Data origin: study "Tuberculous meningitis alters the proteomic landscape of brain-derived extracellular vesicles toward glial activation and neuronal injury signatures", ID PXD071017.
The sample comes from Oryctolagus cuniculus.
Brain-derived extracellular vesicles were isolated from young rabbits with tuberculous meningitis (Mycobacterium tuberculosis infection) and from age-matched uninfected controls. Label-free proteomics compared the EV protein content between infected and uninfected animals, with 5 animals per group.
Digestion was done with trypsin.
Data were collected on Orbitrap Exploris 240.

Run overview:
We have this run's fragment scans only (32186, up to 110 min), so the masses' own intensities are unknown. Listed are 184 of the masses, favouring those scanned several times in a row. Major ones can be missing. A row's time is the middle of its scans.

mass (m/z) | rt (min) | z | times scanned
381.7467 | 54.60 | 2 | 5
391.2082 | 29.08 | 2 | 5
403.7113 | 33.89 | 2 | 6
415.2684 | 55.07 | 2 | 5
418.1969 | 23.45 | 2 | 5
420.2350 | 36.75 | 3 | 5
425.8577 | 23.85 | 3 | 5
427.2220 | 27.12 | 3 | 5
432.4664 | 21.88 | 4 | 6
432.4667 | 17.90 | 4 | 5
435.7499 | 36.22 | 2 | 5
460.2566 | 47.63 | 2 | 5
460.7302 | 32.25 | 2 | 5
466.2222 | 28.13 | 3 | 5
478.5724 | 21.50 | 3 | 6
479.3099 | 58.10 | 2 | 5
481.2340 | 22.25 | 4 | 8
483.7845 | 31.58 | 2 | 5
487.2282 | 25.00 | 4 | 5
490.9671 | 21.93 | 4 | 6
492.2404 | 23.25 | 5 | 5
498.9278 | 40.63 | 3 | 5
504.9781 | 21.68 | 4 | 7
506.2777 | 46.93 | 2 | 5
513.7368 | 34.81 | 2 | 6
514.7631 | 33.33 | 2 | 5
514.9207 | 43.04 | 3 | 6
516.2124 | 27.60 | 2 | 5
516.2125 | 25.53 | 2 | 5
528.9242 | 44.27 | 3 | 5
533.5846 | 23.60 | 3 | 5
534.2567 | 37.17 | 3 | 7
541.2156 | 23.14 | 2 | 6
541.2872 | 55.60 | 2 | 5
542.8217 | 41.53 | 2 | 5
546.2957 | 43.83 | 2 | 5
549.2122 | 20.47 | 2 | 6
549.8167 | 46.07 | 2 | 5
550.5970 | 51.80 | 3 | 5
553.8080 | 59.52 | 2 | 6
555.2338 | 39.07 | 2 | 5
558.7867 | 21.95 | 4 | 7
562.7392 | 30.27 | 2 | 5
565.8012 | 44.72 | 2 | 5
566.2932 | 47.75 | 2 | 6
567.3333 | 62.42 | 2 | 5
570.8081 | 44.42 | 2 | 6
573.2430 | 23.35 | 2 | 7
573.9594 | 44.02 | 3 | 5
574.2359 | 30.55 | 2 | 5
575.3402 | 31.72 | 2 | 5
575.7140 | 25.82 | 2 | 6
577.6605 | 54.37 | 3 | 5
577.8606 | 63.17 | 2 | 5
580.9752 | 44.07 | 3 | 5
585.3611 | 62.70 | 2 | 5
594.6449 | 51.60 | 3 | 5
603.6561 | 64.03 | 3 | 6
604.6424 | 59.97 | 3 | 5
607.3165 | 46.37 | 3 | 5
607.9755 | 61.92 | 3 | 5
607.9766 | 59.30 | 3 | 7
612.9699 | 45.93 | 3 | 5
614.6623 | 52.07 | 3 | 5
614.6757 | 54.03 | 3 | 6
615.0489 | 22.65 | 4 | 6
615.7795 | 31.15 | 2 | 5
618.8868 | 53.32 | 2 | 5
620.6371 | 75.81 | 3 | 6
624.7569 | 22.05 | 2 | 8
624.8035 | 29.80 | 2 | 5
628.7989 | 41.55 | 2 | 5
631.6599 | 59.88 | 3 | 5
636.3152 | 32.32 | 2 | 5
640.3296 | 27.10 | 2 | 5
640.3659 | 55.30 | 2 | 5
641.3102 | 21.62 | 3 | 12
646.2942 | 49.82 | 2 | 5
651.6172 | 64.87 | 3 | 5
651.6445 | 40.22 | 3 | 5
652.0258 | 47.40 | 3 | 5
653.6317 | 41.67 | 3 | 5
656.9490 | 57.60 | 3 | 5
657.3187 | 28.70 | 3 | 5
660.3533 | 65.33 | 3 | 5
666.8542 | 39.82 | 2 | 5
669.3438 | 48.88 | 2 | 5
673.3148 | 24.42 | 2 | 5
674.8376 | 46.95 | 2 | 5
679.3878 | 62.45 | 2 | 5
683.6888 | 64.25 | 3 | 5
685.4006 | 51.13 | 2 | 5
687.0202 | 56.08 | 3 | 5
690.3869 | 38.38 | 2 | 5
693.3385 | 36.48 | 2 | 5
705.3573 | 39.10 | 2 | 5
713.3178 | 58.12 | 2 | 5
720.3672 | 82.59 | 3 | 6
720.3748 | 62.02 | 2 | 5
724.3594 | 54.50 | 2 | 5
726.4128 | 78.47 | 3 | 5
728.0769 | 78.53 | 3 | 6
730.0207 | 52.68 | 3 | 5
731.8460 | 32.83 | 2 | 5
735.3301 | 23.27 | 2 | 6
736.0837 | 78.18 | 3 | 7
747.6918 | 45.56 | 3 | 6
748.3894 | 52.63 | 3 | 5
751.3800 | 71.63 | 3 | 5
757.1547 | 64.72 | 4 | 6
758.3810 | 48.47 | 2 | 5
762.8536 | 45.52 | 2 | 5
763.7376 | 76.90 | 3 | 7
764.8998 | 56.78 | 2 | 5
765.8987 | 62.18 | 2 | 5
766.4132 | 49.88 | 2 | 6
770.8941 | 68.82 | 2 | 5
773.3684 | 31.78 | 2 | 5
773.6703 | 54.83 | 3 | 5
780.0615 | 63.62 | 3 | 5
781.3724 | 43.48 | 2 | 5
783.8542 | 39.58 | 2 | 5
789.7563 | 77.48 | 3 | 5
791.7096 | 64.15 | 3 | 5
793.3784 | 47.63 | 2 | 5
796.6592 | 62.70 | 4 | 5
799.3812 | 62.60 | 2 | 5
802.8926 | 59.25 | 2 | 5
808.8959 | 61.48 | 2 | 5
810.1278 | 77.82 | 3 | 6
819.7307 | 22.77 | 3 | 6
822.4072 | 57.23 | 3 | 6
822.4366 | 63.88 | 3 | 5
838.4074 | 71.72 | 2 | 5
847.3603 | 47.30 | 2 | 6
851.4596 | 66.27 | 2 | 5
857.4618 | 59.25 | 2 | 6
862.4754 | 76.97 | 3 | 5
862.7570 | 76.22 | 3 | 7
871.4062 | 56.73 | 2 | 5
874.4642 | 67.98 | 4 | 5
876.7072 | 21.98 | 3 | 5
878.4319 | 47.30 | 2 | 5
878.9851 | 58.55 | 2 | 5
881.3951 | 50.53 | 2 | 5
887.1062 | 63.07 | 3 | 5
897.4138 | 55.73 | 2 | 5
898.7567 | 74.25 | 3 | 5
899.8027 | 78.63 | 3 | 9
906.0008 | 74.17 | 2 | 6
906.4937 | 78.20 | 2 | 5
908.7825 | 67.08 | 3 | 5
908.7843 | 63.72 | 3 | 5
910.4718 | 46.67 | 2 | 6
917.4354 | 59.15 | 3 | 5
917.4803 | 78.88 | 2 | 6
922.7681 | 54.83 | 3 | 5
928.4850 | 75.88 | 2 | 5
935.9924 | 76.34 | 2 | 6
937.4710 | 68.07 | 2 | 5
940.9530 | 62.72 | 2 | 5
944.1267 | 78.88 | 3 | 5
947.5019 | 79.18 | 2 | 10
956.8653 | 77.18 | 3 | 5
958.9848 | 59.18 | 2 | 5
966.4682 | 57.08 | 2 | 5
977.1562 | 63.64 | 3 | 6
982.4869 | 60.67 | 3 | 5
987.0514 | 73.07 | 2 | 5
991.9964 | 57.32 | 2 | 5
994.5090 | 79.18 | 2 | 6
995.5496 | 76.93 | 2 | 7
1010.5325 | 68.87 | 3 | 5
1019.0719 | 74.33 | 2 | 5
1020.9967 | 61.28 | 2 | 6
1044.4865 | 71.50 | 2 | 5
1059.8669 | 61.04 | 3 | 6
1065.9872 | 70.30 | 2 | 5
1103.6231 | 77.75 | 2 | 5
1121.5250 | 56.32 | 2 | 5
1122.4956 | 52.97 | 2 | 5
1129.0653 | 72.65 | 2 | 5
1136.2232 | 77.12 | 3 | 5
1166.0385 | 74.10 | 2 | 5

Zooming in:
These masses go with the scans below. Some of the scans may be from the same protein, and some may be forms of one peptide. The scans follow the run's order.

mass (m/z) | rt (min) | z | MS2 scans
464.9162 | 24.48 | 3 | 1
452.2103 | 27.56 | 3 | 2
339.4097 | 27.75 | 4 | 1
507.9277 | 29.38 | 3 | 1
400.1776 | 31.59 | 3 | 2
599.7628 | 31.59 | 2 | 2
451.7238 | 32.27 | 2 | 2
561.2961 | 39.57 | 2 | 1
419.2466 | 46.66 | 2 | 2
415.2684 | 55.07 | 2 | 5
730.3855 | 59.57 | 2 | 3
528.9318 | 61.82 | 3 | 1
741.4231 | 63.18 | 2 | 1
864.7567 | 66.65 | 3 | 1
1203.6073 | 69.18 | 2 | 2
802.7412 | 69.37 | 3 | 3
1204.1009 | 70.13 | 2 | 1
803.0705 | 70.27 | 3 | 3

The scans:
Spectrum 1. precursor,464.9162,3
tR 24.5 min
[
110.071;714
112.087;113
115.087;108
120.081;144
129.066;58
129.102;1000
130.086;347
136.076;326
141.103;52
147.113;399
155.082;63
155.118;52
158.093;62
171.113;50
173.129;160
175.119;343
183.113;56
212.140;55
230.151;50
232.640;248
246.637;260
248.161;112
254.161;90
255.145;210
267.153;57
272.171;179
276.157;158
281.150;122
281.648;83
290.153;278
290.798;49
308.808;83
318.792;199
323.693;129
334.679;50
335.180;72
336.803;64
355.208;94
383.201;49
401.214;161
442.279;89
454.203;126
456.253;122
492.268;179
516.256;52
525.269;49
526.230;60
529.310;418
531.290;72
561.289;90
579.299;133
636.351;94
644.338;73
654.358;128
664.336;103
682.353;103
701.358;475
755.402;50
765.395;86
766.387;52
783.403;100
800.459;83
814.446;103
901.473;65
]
Explained peaks: 175.119 (y1); 272.171 (y2); 442.279 (y4); 529.310 (y5); 644.338 (y6); 701.358 (y7); 814.446 (y8); 901.473 (y9); 254.161 (b2); 355.208 (b3); 492.268 (b4); 246.637 (b4++); 579.299 (b5); 290.153 (b5++); 561.289 (b11++); 158.093 (y1-NH3); 255.145 (y2-NH3); 281.150 (b5-H2O++); 171.113 (internal-LG); 110.071 (immonium H); 112.087 (immonium R-NH3)
Assignment: RPTHSLGDSGIPR
Match confidence: 0.99
Alternative assignments: n/a
Source protein: Phosphodiesterase (PDE4A, G1SFF1)

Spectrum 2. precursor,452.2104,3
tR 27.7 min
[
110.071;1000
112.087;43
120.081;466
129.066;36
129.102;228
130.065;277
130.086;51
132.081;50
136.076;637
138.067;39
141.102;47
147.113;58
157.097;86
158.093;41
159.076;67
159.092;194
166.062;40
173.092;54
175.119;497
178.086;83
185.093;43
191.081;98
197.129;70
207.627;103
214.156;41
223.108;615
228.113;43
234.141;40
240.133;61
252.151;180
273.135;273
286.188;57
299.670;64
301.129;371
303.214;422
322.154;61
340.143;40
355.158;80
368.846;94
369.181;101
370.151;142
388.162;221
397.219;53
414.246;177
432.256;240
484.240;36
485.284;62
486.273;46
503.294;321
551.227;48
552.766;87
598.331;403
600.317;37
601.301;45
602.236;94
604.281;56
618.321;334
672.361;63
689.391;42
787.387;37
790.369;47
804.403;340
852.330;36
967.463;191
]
Explained peaks: 175.119 (y1); 303.214 (y2); 432.256 (y3); 503.294 (y4); 252.151 (y4++); 618.321 (y5); 804.403 (y6); 967.463 (y7); 484.240 (y7++); 552.766 (y8++); 368.846 (y8+++); 388.162 (b3); 551.227 (b4); 852.330 (b6); 158.093 (y1-NH3); 286.188 (y2-NH3); 414.246 (y3-H2O); 207.627 (y3-H2O++); 485.284 (y4-H2O); 601.301 (y5-NH3); 370.151 (b3-H2O); 223.108 (a2); 273.135 (internal-YH-CO); 301.129 (internal-YH); 602.236 (internal-HYWD); 110.071 (immonium H); 112.087 (immonium R-NH3); 136.076 (immonium Y); 159.092 (immonium W); 369.181 (y8+++ isotope)
Assignment: SYHYWDAEKR
Match confidence: 0.99
Alternative assignments: n/a
Source protein: Aspartate aminotransferase (GOT1, G1T332)

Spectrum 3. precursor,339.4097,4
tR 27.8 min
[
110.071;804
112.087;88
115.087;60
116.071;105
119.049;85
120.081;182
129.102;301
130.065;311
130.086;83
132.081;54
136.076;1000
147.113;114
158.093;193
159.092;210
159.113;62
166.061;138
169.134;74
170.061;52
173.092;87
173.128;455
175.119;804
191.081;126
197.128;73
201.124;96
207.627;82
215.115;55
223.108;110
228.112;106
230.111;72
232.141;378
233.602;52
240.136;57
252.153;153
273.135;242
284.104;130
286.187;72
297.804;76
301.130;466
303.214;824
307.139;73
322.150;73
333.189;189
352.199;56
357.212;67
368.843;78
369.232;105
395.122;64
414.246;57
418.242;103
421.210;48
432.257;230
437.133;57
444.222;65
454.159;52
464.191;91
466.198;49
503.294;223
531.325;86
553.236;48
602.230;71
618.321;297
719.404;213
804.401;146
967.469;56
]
The same neutral mass as scan 2, in a different charge state and at about the same time. Recurring here: scan 2's y2, y3, y4, y4++, y5, y6, y7 and y8+++.
Explained peaks: 175.119 (y1); 303.214 (y2); 432.257 (y3); 503.294 (y4); 252.153 (y4++); 618.321 (y5); 804.401 (y6); 967.469 (y7); 368.843 (y8+++); 158.093 (y1-NH3); 286.187 (y2-NH3); 414.246 (y3-H2O); 207.627 (y3-H2O++); 223.108 (a2); 273.135 (internal-YH-CO); 301.130 (internal-YH); 464.191 (internal-YHY); 110.071 (immonium H); 112.087 (immonium R-NH3); 136.076 (immonium Y); 159.092 (immonium W)
Assignment: SYHYWDAEKR
Match confidence: 0.99
Alternative assignments: n/a
Source protein: Aspartate aminotransferase (GOT1, G1T332)

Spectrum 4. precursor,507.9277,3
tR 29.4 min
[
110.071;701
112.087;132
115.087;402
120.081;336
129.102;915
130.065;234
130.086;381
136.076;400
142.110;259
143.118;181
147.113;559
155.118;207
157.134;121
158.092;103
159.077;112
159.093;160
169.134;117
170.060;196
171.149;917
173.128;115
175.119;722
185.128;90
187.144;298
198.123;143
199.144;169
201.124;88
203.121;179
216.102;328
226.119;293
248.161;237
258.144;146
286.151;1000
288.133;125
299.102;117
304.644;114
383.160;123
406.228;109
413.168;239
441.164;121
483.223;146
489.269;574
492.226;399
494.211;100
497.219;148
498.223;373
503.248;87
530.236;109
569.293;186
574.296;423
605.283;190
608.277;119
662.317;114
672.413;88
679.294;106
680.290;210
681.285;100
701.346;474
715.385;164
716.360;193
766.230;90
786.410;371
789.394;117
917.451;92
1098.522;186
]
Explained peaks: 147.113 (y1); 248.161 (y2); 406.228 (y4); 569.293 (y5); 716.360 (y6); 1098.522 (y10); 662.317 (y12++); 199.144 (b2); 129.102 (y1-H2O); 130.086 (y1-NH3); 605.283 (y11-NH3++); 789.394 (b8-NH3); 171.149 (a2); 608.277 (internal-PQSTGH); 110.071 (immonium H); 120.081 (immonium F); 136.076 (immonium Y)
Assignment: VVPQSTGHFYSATK
Match confidence: 0.99
Alternative assignments: n/a
Source protein: Dehydrogenase/reductase SDR family member 11 (DHRS11, A0A2Z6DUF7)

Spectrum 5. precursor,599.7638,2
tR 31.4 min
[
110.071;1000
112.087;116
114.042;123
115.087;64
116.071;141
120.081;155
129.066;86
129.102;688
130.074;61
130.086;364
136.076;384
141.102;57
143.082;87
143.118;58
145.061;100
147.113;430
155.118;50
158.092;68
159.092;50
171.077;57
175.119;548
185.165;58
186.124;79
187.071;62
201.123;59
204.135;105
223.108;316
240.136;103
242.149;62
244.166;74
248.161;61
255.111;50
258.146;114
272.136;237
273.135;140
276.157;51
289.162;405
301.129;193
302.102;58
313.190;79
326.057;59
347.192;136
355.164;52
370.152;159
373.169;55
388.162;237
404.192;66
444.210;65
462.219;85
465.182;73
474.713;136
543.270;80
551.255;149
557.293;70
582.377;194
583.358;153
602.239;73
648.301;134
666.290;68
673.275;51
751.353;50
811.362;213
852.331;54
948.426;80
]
Compared with scan 2, the neutral mass is about 156.10 Da lighter. The peaks in common include that scan's b3 and b6. Moved by the same mass: scan 2's y2 to 147.113 (y1 here), y3 to 276.157 (y2 here), y4 to 347.192 (y3 here), y5 to 462.219 (y4 here), y6 to 648.301 (y5 here).
Explained peaks: 147.113 (y1); 276.157 (y2); 347.192 (y3); 462.219 (y4); 648.301 (y5); 811.362 (y6); 948.426 (y7); 474.713 (y7++); 388.162 (b3); 852.331 (b6); 129.102 (y1-H2O); 130.086 (y1-NH3); 258.146 (y2-H2O); 444.210 (y4-H2O); 370.152 (b3-H2O); 223.108 (a2); 187.071 (internal-DA); 273.135 (internal-YH-CO); 301.129 (internal-YH); 602.239 (internal-HYWD); 110.071 (immonium H); 136.076 (immonium Y); 159.092 (immonium W)
Assignment: SYHYWDAEK
Match confidence: 0.99
Alternative assignments: n/a
Source protein: Aspartate aminotransferase (GOT1, G1T332)

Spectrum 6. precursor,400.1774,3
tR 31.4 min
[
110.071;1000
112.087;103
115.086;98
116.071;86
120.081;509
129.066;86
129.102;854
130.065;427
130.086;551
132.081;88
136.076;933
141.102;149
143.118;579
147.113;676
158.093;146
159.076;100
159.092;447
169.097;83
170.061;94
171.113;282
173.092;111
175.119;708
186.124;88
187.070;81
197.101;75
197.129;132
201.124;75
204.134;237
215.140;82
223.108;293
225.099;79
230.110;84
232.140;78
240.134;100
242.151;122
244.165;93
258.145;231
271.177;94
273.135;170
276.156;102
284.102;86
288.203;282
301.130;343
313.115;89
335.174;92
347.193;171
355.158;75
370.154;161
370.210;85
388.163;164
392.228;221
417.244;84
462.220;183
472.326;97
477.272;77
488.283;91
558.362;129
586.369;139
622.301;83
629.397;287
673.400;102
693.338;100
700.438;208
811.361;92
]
The same neutral mass as scan 5, at another charge and at about the same time. Recurring here: that scan's b3, y1, y2, y3, y4 and y6.
Explained peaks: 147.113 (y1); 276.156 (y2); 347.193 (y3); 462.220 (y4); 811.361 (y6); 388.163 (b3); 129.102 (y1-H2O); 130.086 (y1-NH3); 258.145 (y2-H2O); 370.154 (b3-H2O); 223.108 (a2); 110.071 (immonium H); 136.076 (immonium Y); 159.092 (immonium W)
Assignment: SYHYWDAEK
Match confidence: 0.99
Alternative assignments: n/a
Source protein: Aspartate aminotransferase (GOT1, G1T332)
Another precursor seems to contribute: VAAGLQIK [z=2] - 171.113 (b2); 242.151 (b3); 558.362 (y5); 629.397 (y6); 700.438 (y7)

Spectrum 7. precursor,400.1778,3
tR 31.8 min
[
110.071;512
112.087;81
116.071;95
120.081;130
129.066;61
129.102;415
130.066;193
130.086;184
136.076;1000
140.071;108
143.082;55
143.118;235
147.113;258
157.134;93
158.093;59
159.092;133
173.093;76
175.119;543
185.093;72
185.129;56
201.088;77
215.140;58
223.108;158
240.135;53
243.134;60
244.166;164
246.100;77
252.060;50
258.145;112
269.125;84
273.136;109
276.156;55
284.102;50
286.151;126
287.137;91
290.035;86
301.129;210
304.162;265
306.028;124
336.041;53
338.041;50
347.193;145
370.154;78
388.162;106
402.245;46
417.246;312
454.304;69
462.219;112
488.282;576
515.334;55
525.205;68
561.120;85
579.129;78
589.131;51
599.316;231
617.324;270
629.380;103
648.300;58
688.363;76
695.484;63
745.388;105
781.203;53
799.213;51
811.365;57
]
The same precursor as scan 6 and at about the same time. Shared peaks include that scan's b3, y1, y2, y3, y4 and y6.
Explained peaks: 147.113 (y1); 276.156 (y2); 347.193 (y3); 462.219 (y4); 648.300 (y5); 811.365 (y6); 388.162 (b3); 129.102 (y1-H2O); 130.086 (y1-NH3); 258.145 (y2-H2O); 370.154 (b3-H2O); 223.108 (a2); 110.071 (immonium H); 136.076 (immonium Y); 159.092 (immonium W)
Assignment: SYHYWDAEK
Match confidence: 0.99
Alternative assignments: n/a
Source protein: Aspartate aminotransferase (GOT1, G1T332)

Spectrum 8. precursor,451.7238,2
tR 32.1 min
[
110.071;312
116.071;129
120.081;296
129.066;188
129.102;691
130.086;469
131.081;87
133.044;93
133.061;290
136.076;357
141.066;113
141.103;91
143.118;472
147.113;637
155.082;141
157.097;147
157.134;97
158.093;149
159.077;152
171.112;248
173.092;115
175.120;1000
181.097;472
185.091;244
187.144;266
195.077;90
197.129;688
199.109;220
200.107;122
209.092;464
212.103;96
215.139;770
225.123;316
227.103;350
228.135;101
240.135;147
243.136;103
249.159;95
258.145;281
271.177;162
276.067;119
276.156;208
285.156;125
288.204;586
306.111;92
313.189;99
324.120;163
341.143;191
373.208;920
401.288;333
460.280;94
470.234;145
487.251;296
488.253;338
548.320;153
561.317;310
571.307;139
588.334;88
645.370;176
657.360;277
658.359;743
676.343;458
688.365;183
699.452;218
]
Explained peaks: 175.120 (y1); 288.204 (y2); 401.288 (y3); 561.317 (y4); 676.343 (y5); 227.103 (b2); 158.093 (y1-NH3); 271.177 (y2-NH3); 209.092 (b2-H2O); 324.120 (b3-H2O); 199.109 (a2); 133.044 (immonium C(cam))
Assignment: EPDC(cam)ILR
Match confidence: 0.99
Alternative assignments: n/a
Source protein: Aspartate aminotransferase (GOT1, G1T332)

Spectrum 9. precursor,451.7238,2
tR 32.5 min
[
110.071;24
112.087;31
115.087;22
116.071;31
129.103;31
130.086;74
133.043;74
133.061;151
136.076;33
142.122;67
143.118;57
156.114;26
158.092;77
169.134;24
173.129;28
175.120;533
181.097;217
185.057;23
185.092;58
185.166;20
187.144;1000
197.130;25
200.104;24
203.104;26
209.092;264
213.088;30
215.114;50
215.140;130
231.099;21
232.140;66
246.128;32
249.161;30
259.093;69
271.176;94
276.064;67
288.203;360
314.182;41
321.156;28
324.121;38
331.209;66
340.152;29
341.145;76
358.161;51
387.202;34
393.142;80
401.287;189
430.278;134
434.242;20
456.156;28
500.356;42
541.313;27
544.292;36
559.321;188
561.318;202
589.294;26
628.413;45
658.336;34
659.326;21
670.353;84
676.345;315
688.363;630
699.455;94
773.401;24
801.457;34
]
Same precursor as scan 8 and at about the same time. Recurring here: that scan's y1, y2, y3, y4 and y5.
Explained peaks: 175.120 (y1); 288.203 (y2); 401.287 (y3); 561.318 (y4); 676.345 (y5); 773.401 (y6); 387.202 (y6++); 158.092 (y1-NH3); 271.176 (y2-NH3); 544.292 (y4-NH3); 658.336 (y5-H2O); 209.092 (b2-H2O); 324.121 (b3-H2O); 112.087 (immonium R-NH3); 133.043 (immonium C(cam))
Assignment: EPDC(cam)ILR
Match confidence: 0.99
Alternative assignments: n/a
Source protein: Aspartate aminotransferase (GOT1, G1T332)
Another precursor seems to contribute: TIEEVVGR [z=2] - 215.140 (b2); 232.140 (y2); 331.209 (y3); 430.278 (y4); 559.321 (y5); 688.363 (y6)

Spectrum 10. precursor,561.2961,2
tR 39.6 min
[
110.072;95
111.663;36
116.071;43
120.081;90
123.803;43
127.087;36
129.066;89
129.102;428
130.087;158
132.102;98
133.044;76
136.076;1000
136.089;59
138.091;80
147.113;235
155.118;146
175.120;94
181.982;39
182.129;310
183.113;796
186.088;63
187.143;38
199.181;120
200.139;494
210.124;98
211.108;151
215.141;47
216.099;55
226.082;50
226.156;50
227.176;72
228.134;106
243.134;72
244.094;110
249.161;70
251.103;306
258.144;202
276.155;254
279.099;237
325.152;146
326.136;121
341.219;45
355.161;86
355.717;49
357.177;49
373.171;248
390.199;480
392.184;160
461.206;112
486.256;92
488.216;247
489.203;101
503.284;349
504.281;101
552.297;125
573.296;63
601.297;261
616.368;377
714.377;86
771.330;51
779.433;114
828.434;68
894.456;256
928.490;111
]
Explained peaks: 147.113 (y1); 276.155 (y2); 390.199 (y3); 503.284 (y4); 616.368 (y5); 779.433 (y6); 894.456 (y7); 228.134 (b2); 129.102 (y1-H2O); 130.087 (y1-NH3); 258.144 (y2-H2O); 373.171 (y3-NH3); 486.256 (y4-NH3); 210.124 (b2-H2O); 211.108 (b2-NH3); 325.152 (b3-H2O); 326.136 (b3-NH3); 488.216 (b4-H2O); 489.203 (b4-NH3); 601.297 (b5-H2O); 714.377 (b6-H2O); 200.139 (a2); 199.181 (internal-LI-CO); 216.099 (internal-NE-CO); 226.082 (internal-NE-H2O); 227.176 (internal-LI); 244.094 (internal-NE); 251.103 (internal-DY-CO); 279.099 (internal-DY); 341.219 (internal-LIN); 357.177 (internal-INE); 392.184 (internal-DYL); 504.281 (internal-YLIN); 136.076 (immonium Y)
Assignment: QVDYLINEK
Match confidence: 0.99
Alternative assignments: n/a
Source protein: Aspartate aminotransferase (GOT1, G1T332)

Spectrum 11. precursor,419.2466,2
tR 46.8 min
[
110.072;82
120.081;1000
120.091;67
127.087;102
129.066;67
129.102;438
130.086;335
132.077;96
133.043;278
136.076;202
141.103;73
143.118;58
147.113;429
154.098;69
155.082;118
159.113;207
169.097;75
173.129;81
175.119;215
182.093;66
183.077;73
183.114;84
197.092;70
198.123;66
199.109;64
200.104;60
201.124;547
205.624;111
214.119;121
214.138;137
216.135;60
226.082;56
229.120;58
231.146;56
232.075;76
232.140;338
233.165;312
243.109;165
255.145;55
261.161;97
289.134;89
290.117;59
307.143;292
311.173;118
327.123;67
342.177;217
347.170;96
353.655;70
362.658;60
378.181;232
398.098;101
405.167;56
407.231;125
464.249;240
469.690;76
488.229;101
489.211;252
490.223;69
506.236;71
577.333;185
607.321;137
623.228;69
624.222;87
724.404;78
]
Explained peaks: 147.113 (y1); 407.231 (y3); 464.249 (y4); 577.333 (y5); 724.404 (y6); 261.161 (b2); 129.102 (y1-H2O); 130.086 (y1-NH3); 233.165 (a2); 120.081 (immonium F); 136.076 (immonium Y)
Assignment: LFLGPYK
Match confidence: 0.99
Alternative assignments: n/a
Source protein: Protein O-GlcNAcase (OGA, G1SI98)

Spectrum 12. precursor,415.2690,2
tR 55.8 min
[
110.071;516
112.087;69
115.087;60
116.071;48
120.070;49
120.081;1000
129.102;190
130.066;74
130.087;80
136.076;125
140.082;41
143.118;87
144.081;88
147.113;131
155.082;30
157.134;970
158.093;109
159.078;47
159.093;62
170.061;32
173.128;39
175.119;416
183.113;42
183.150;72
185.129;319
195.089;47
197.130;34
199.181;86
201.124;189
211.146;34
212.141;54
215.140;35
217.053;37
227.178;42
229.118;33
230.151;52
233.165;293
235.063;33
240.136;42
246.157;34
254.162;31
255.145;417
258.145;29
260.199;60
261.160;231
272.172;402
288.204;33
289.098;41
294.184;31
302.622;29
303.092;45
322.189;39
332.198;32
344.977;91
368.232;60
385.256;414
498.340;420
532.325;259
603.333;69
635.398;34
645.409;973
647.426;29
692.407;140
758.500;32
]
Explained peaks: 175.119 (y1); 272.172 (y2); 385.256 (y3); 532.325 (y4); 645.409 (y5); 758.500 (y6); 185.129 (b2); 158.093 (y1-NH3); 254.162 (y2-H2O); 255.145 (y2-NH3); 368.232 (y3-NH3); 157.134 (a2); 183.150 (internal-IP-CO); 199.181 (internal-LL-CO); 211.146 (internal-IP); 227.178 (internal-LL); 233.165 (internal-LF-CO); 261.160 (internal-LF); 112.087 (immonium R-NH3); 120.081 (immonium F)
Assignment: ALLFIPR
Match confidence: 0.80
Alternative assignments: ALFLIPR [0.10]
More than one peptide fits the precursor and some of the fragments.
Source protein: Heat shock protein HSP 90-beta (HSP90AB1, P30947), if the peptide is right

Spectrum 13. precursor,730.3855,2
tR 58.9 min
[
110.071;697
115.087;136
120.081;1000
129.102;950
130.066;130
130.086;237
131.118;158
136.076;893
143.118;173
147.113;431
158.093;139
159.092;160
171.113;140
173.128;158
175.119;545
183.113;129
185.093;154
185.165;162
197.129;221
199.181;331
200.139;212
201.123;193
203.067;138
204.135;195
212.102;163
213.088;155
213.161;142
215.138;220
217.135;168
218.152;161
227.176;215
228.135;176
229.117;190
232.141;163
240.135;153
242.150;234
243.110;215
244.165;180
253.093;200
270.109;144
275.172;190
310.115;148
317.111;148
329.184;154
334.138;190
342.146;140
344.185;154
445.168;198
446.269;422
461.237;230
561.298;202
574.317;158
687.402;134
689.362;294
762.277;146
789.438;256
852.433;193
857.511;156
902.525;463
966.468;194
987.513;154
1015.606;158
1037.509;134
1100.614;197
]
Explained peaks: 147.113 (y1); 218.152 (y2); 446.269 (y4); 789.438 (y7); 902.525 (y8); 1015.606 (y9); 203.067 (b2); 317.111 (b3); 445.168 (b4); 129.102 (y1-H2O); 130.086 (y1-NH3); 200.139 (y2-H2O); 201.123 (y2-NH3); 329.184 (y3-H2O)
Assignment: SDNQILTEIVEAK
Match confidence: 0.99
Alternative assignments: n/a
Source protein: Protein O-GlcNAcase (OGA, G1SI98)

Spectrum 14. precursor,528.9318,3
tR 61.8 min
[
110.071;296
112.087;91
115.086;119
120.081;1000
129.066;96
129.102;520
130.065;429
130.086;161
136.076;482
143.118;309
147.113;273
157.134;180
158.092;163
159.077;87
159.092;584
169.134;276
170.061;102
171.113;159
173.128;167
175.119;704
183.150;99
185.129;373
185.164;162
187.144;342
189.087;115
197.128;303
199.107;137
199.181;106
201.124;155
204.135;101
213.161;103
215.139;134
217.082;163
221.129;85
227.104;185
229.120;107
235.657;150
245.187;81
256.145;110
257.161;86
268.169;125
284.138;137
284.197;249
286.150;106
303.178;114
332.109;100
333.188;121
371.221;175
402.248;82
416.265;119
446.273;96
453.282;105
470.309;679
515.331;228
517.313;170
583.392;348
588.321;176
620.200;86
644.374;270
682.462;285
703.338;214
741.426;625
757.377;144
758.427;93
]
Explained peaks: 175.119 (y1); 470.309 (y4); 235.657 (y4++); 583.392 (y5); 682.462 (y6); 217.082 (b2); 332.109 (b3); 620.200 (b5); 158.092 (y1-NH3); 257.161 (y2-NH3); 453.282 (y4-NH3); 189.087 (a2); 112.087 (immonium R-NH3); 159.092 (immonium W)
Assignment: TDDC(cam)QPWVLPVVR
Match confidence: 0.99
Alternative assignments: n/a
Source protein: Aspartate aminotransferase (GOT1, G1T332)
Another precursor seems to contribute: WSPVASTLPELVQR [z=3] - 303.178 (y2); 402.248 (y3); 515.331 (y4); 644.374 (y5); 741.426 (y6)

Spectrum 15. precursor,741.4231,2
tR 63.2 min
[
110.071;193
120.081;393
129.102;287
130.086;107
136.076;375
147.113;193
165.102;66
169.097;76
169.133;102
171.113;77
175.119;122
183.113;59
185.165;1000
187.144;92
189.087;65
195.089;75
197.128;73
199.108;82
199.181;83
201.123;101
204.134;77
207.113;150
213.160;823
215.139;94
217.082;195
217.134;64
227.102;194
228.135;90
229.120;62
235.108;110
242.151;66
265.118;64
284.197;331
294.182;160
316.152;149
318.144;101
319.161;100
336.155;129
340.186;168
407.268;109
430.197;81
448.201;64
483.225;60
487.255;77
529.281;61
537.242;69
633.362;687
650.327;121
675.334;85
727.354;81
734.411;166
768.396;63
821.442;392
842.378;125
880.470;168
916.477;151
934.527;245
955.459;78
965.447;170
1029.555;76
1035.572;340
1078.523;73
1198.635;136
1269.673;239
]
Explained peaks: 147.113 (y1); 294.182 (y2); 407.268 (y3); 633.362 (y5); 734.411 (y6); 821.442 (y7); 934.527 (y8); 1035.572 (y9); 1198.635 (y10); 1269.673 (y11); 213.160 (b2); 284.197 (b3); 129.102 (y1-H2O); 130.086 (y1-NH3); 185.165 (a2); 171.113 (internal-VA); 183.113 (internal-LS-H2O); 187.144 (internal-TL-CO); 189.087 (internal-ST); 197.128 (internal-TL-H2O); 199.108 (internal-TP); 201.123 (internal-LS); 207.113 (internal-AY-CO); 215.139 (internal-TL); 227.102 (internal-PE); 235.108 (internal-AY); 265.118 (internal-YT); 318.144 (internal-AYT-H2O); 336.155 (internal-AYT); 340.186 (internal-PEL); 487.255 (internal-PELF); 120.081 (immonium F); 136.076 (immonium Y)
Assignment: IVAYTLSTPELFK
Match confidence: 0.90
Alternative assignments: n/a
Source protein: Aspartate aminotransferase (GOT1, G1T332)

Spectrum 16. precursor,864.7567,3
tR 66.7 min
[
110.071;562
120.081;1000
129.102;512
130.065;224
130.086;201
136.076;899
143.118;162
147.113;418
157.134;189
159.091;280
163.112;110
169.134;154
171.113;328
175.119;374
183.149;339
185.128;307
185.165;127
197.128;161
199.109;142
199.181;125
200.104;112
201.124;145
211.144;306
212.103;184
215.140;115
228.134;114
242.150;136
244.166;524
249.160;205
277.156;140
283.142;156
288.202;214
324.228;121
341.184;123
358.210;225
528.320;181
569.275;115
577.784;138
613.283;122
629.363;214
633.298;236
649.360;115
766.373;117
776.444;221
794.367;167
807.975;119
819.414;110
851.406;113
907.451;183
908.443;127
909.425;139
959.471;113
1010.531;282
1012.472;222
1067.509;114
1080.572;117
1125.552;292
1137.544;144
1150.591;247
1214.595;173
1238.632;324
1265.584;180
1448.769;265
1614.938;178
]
Explained peaks: 147.113 (y1); 244.166 (y2); 358.210 (y3); 528.320 (y5); 629.363 (y6); 776.444 (y7); 1010.531 (y9); 1214.595 (y11); 199.109 (b2); 794.367 (b7); 907.451 (b8); 1137.544 (b10); 569.275 (b10++); 1265.584 (b11); 633.298 (b11++); 129.102 (y1-H2O); 130.086 (y1-NH3); 341.184 (y3-NH3); 1150.591 (y11-CH4SO); 959.471 (y17-H2O++); 171.113 (a2); 228.134 (a3); 197.128 (internal-IT-H2O); 212.103 (internal-NP); 215.140 (internal-IT); 242.150 (internal-QI); 110.071 (immonium H); 120.081 (immonium F); 159.091 (immonium W)
Assignment: TPGTWNHITEQIGM(ox)FSFTGLNPK
Match confidence: 0.99
Alternative assignments: n/a
Source protein: Aspartate aminotransferase (GOT1, G1T332)

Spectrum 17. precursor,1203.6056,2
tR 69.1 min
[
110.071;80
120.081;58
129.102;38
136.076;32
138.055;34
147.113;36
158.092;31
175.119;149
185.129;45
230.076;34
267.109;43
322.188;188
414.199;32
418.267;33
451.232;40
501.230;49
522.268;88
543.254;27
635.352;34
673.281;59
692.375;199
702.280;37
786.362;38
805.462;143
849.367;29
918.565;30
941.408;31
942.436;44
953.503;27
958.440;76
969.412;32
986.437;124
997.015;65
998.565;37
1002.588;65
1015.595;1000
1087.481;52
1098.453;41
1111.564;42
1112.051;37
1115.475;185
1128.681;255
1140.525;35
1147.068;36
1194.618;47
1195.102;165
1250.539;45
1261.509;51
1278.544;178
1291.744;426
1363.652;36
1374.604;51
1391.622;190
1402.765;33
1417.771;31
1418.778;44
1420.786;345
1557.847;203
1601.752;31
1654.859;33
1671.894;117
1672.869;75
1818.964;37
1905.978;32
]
Explained peaks: 175.119 (y1); 322.188 (y2); 451.232 (y3); 522.268 (y4); 635.352 (y5); 692.375 (y6); 805.462 (y7); 1015.595 (y9); 1128.681 (y10); 1291.744 (y11); 1420.786 (y12); 1557.847 (y13); 1671.894 (y14); 1818.964 (y15); 1905.978 (y16); 953.503 (y16++); 997.015 (y17++); 1147.068 (y20++); 185.129 (b2); 414.199 (b4); 501.230 (b5); 849.367 (b8); 986.437 (b9); 1115.475 (b10); 1278.544 (b11); 1391.622 (b12); 1601.752 (b14); 158.092 (y1-NH3); 998.565 (y9-NH3); 1402.765 (y12-H2O); 1654.859 (y14-NH3); 969.412 (b9-NH3); 1098.453 (b10-NH3); 1261.509 (b11-NH3); 1374.604 (b12-NH3); 958.440 (a9); 1087.481 (a10); 1250.539 (a11); 1194.618 (precursor-H2O++); 1195.102 (precursor-NH3++); 230.076 (internal-ND); 267.109 (internal-HE); 543.254 (internal-HEYL); 110.071 (immonium H); 120.081 (immonium F); 136.076 (immonium Y)
Assignment: IANDSSFNHEYLPILGLAEFR
Match confidence: 0.99
Alternative assignments: n/a
Source protein: Aspartate aminotransferase (GOT1, G1T332)

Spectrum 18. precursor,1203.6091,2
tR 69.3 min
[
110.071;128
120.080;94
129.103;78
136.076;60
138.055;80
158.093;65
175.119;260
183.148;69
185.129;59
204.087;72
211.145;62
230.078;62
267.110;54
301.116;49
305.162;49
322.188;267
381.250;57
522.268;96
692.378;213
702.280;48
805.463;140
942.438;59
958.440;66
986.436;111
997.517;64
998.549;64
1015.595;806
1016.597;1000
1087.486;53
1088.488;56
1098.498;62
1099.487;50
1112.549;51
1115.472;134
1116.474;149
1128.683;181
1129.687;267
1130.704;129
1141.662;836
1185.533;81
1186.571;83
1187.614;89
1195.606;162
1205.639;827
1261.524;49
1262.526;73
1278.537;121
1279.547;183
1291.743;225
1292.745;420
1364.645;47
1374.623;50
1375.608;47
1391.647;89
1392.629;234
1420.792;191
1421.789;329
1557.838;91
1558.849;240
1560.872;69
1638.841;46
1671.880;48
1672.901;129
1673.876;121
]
Same precursor as scan 17 and at about the same time. Shared peaks include that scan's y6, y7, y9, y10, y11, y12, y13 and y14.
Explained peaks: 175.119 (y1); 322.188 (y2); 522.268 (y4); 692.378 (y6); 805.463 (y7); 1015.595 (y9); 1128.683 (y10); 1291.743 (y11); 1420.792 (y12); 1557.838 (y13); 1671.880 (y14); 185.129 (b2); 986.436 (b9); 1115.472 (b10); 1278.537 (b11); 1391.647 (b12); 158.093 (y1-NH3); 305.162 (y2-NH3); 998.549 (y9-NH3); 1261.524 (b11-NH3); 1374.623 (b12-NH3); 958.440 (a9); 1087.486 (a10); 301.116 (internal-AND); 381.250 (internal-PILG); 110.071 (immonium H); 120.080 (immonium F); 136.076 (immonium Y); 1016.597 (y9 isotope); 1088.488 (a10 isotope); 1116.474 (b10 isotope); 1262.526 (b11-NH3 isotope); 1279.547 (b11 isotope); 1421.789 (y12 isotope)
Assignment: IANDSSFNHEYLPILGLAEFR
Match confidence: 0.99
Alternative assignments: n/a
Source protein: Aspartate aminotransferase (GOT1, G1T332)

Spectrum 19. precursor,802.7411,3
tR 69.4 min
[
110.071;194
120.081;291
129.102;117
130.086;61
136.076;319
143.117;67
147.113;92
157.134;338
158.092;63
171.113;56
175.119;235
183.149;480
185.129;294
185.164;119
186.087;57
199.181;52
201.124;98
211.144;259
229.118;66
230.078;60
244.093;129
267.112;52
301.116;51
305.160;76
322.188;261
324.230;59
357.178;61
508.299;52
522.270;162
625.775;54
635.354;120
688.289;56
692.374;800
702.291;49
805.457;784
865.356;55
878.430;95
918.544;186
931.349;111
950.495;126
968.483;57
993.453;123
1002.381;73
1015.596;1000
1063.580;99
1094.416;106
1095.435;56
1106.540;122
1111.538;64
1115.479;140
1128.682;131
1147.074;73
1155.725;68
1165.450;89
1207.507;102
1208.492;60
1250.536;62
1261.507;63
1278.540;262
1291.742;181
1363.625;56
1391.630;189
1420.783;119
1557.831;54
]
Same neutral mass as scan 18, at another charge and at about the same time. The peaks in common include that scan's y4, y6, y7, y9, y10, y11, y12 and y13.
Explained peaks: 175.119 (y1); 322.188 (y2); 522.270 (y4); 635.354 (y5); 692.374 (y6); 805.457 (y7); 918.544 (y8); 1015.596 (y9); 508.299 (y9++); 1128.682 (y10); 1291.742 (y11); 1420.783 (y12); 1557.831 (y13); 1111.538 (y19++); 1147.074 (y20++); 185.129 (b2); 1115.479 (b10); 1278.540 (b11); 1391.630 (b12); 158.092 (y1-NH3); 305.160 (y2-NH3); 1261.507 (b11-NH3); 157.134 (a2); 1363.625 (a12); 143.117 (internal-LG-CO); 171.113 (internal-LG); 183.149 (internal-LP-CO); 186.087 (internal-AN); 211.144 (internal-LP); 230.078 (internal-ND); 301.116 (internal-AND); 324.230 (internal-LPI); 110.071 (immonium H); 120.081 (immonium F); 136.076 (immonium Y)
Assignment: IANDSSFNHEYLPILGLAEFR
Match confidence: 0.99
Alternative assignments: n/a
Source protein: Aspartate aminotransferase (GOT1, G1T332)

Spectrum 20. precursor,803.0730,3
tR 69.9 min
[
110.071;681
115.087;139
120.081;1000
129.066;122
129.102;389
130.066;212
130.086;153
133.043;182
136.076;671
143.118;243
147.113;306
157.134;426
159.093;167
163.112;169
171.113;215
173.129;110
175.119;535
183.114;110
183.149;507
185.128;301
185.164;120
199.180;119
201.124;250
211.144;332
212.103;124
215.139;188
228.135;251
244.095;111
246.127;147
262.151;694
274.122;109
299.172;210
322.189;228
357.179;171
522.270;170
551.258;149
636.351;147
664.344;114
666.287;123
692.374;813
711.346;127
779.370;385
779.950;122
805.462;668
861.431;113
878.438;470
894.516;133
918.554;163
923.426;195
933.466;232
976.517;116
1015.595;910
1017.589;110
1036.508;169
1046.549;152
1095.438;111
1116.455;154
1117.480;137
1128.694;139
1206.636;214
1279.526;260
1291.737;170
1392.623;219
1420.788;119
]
Relative to scan 18, this peptide measures about 0.99 Da heavier. Recurring here: that scan's y2, y4, y6, y7, y9, y10, y11 and y12. Shifted by that mass: scan 18's b10 to 1116.455, b11 to 1279.526, b12 to 1392.623.
Explained peaks: 175.119 (y1); 322.189 (y2); 522.270 (y4); 692.374 (y6); 805.462 (y7); 918.554 (y8); 1015.595 (y9); 1128.694 (y10); 1291.737 (y11); 1420.788 (y12); 185.128 (b2); 299.172 (b3); 1116.455 (b10); 1279.526 (b11); 1392.623 (b12); 157.134 (a2); 143.118 (internal-LG-CO); 171.113 (internal-LG); 183.149 (internal-LP-CO); 211.144 (internal-LP); 110.071 (immonium H); 120.081 (immonium F); 136.076 (immonium Y)
Assignment: IANDSSFN(deam)HEYLPILGLAEFR
Match confidence: 0.75
Alternative assignments: IAN(deam)DSSFNHEYLPILGLAEFR [0.10]
The peaks do not settle the modification site.
Source protein: Aspartate aminotransferase (GOT1, G1T332)

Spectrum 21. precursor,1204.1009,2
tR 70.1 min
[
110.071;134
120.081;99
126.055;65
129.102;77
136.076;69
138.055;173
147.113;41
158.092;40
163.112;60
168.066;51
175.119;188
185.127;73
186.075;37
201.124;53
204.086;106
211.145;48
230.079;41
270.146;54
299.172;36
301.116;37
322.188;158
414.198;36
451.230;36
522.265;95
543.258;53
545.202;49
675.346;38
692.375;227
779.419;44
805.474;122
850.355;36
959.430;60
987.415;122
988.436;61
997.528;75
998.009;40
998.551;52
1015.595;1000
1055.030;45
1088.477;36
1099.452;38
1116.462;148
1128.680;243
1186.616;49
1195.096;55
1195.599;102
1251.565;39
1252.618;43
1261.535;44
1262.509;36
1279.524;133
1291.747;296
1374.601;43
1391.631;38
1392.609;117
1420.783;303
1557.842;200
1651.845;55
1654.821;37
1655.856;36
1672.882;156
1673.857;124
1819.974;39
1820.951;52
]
Compared with scan 18, this peptide measures about 0.98 Da heavier. The peaks in common include that scan's y2, y4, y6, y9, y10, y11, y12 and y13. Moved by the same mass: that scan's b9 to 987.415, b10 to 1116.462, b11 to 1279.524, b12 to 1392.609, y14 to 1672.882.
Explained peaks: 175.119 (y1); 322.188 (y2); 451.230 (y3); 522.265 (y4); 692.375 (y6); 1015.595 (y9); 1128.680 (y10); 1291.747 (y11); 1420.783 (y12); 1557.842 (y13); 779.419 (y13++); 1672.882 (y14); 1055.030 (y18++); 185.127 (b2); 299.172 (b3); 414.198 (b4); 850.355 (b8); 987.415 (b9); 1116.462 (b10); 1279.524 (b11); 1392.609 (b12); 158.092 (y1-NH3); 675.346 (y6-NH3); 1655.856 (y14-NH3); 1262.509 (b11-NH3); 1374.601 (b12-H2O); 959.430 (a9); 1195.096 (precursor-H2O++); 1195.599 (precursor-NH3++); 211.145 (internal-LP); 230.079 (internal-ND); 301.116 (internal-AND); 543.258 (internal-HEYL); 545.202 (internal-N(deam)HEY); 110.071 (immonium H); 120.081 (immonium F); 136.076 (immonium Y)
Assignment: IANDSSFN(deam)HEYLPILGLAEFR
Match confidence: 0.99
Alternative assignments: n/a
Source protein: Aspartate aminotransferase (GOT1, G1T332)

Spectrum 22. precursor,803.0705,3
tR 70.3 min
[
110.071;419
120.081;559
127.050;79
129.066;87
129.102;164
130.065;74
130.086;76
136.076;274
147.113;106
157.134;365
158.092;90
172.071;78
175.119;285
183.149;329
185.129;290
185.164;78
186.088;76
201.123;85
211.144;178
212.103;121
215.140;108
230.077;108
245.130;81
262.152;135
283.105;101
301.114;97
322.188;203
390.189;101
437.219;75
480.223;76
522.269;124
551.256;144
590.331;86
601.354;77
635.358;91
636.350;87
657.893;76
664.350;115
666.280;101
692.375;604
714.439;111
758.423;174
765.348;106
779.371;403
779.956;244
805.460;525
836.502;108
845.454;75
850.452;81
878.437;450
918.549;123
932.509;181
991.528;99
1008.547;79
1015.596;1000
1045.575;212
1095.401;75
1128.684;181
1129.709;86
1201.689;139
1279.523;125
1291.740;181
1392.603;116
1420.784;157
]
Same neutral mass as scan 21, in a different charge state and at about the same time. A modification may sit on another residue here, which would move the fragments between the two sites. The peaks in common include scan 21's y1, y2, y4, y6, y9, y10, y11 and y12.
Explained peaks: 175.119 (y1); 322.188 (y2); 522.269 (y4); 635.358 (y5); 692.375 (y6); 805.460 (y7); 918.549 (y8); 1015.596 (y9); 1128.684 (y10); 1291.740 (y11); 1420.784 (y12); 185.129 (b2); 1279.523 (b11); 1392.603 (b12); 158.092 (y1-NH3); 157.134 (a2); 183.149 (internal-LP-CO); 211.144 (internal-LP); 110.071 (immonium H); 120.081 (immonium F); 136.076 (immonium Y)
Assignment: IAN(deam)DSSFNHEYLPILGLAEFR
Match confidence: 0.55
Alternative assignments: IANDSSFN(deam)HEYLPILGLAEFR [0.40]
The peaks do not settle the modification site.
Source protein: Aspartate aminotransferase (GOT1, G1T332)

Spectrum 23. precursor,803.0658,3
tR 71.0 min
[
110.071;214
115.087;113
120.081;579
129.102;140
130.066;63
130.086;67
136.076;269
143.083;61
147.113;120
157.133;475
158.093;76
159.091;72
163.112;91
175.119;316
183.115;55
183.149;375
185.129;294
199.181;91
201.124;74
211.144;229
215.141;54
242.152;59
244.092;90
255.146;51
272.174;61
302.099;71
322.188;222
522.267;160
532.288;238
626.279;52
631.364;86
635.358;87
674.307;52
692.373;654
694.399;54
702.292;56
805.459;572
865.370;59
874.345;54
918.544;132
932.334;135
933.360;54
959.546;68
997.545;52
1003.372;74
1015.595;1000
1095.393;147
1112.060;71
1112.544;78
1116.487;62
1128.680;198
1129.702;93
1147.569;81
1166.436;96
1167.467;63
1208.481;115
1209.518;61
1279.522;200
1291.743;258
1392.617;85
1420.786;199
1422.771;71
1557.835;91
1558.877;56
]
The same neutral mass as scan 21, at another charge. A modification may sit on another residue here, which would move the fragments between the two sites. The peaks in common include that scan's y2, y4, y6, y9, y10, y11, y12 and y13.
Explained peaks: 175.119 (y1); 322.188 (y2); 522.267 (y4); 635.358 (y5); 692.373 (y6); 805.459 (y7); 918.544 (y8); 1015.595 (y9); 1128.680 (y10); 1291.743 (y11); 1420.786 (y12); 1557.835 (y13); 1147.569 (y20++); 185.129 (b2); 1279.522 (b11); 1392.617 (b12); 158.093 (y1-NH3); 157.133 (a2); 183.149 (internal-LP-CO); 211.144 (internal-LP); 242.152 (internal-GLA); 302.099 (internal-AN(deam)D); 110.071 (immonium H); 120.081 (immonium F); 136.076 (immonium Y)
Assignment: IAN(deam)DSSFNHEYLPILGLAEFR
Match confidence: 0.60
Alternative assignments: IANDSSFN(deam)HEYLPILGLAEFR [0.35]
The peaks do not settle the modification site.
Source protein: Aspartate aminotransferase (GOT1, G1T332)

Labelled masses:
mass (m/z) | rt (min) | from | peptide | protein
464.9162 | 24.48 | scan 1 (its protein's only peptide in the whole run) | RPTHSLGDSGIPR | PDE4A (rests on one peptide)
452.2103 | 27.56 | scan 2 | SYHYWDAEKR | GOT1
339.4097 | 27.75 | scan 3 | SYHYWDAEKR | GOT1
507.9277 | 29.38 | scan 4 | VVPQSTGHFYSATK | DHRS11
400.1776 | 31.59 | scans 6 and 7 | SYHYWDAEK | GOT1
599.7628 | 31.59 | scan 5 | SYHYWDAEK | GOT1
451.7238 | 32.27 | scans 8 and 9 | EPDC(cam)ILR | GOT1
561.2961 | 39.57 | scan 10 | QVDYLINEK | GOT1
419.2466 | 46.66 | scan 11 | LFLGPYK | OGA
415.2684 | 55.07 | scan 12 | ALLFIPR (uncertain) | HSP90AB1, if the peptide is right
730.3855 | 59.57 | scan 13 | SDNQILTEIVEAK | OGA
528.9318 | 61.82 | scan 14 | TDDC(cam)QPWVLPVVR | GOT1
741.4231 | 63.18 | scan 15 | IVAYTLSTPELFK | GOT1
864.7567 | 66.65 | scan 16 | TPGTWNHITEQIGM(ox)FSFTGLNPK | GOT1
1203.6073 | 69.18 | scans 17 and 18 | IANDSSFNHEYLPILGLAEFR | GOT1
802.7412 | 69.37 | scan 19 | IANDSSFNHEYLPILGLAEFR | GOT1
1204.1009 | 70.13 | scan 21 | IANDSSFN(deam)HEYLPILGLAEFR | GOT1
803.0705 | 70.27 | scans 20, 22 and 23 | IANDSSFN(deam)HEYLPILGLAEFR (site uncertain) | GOT1

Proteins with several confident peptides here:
- Scans 2, 3, 5, 6, 7, 8, 9, 10, 14, 15, 16, 17, 18, 19, 20, 21, 22 and 23: 8 peptides of Aspartate aminotransferase (GOT1, G1T332). These scans cover residues 43-55, 61-81, 158-167, 277-283, 306-318 and 347-378 of its 413 residues.
- Scans 11 and 13: 2 peptides of Protein O-GlcNAcase (OGA, G1SI98). These scans cover residues 291-297 and 479-491 of its 916 residues.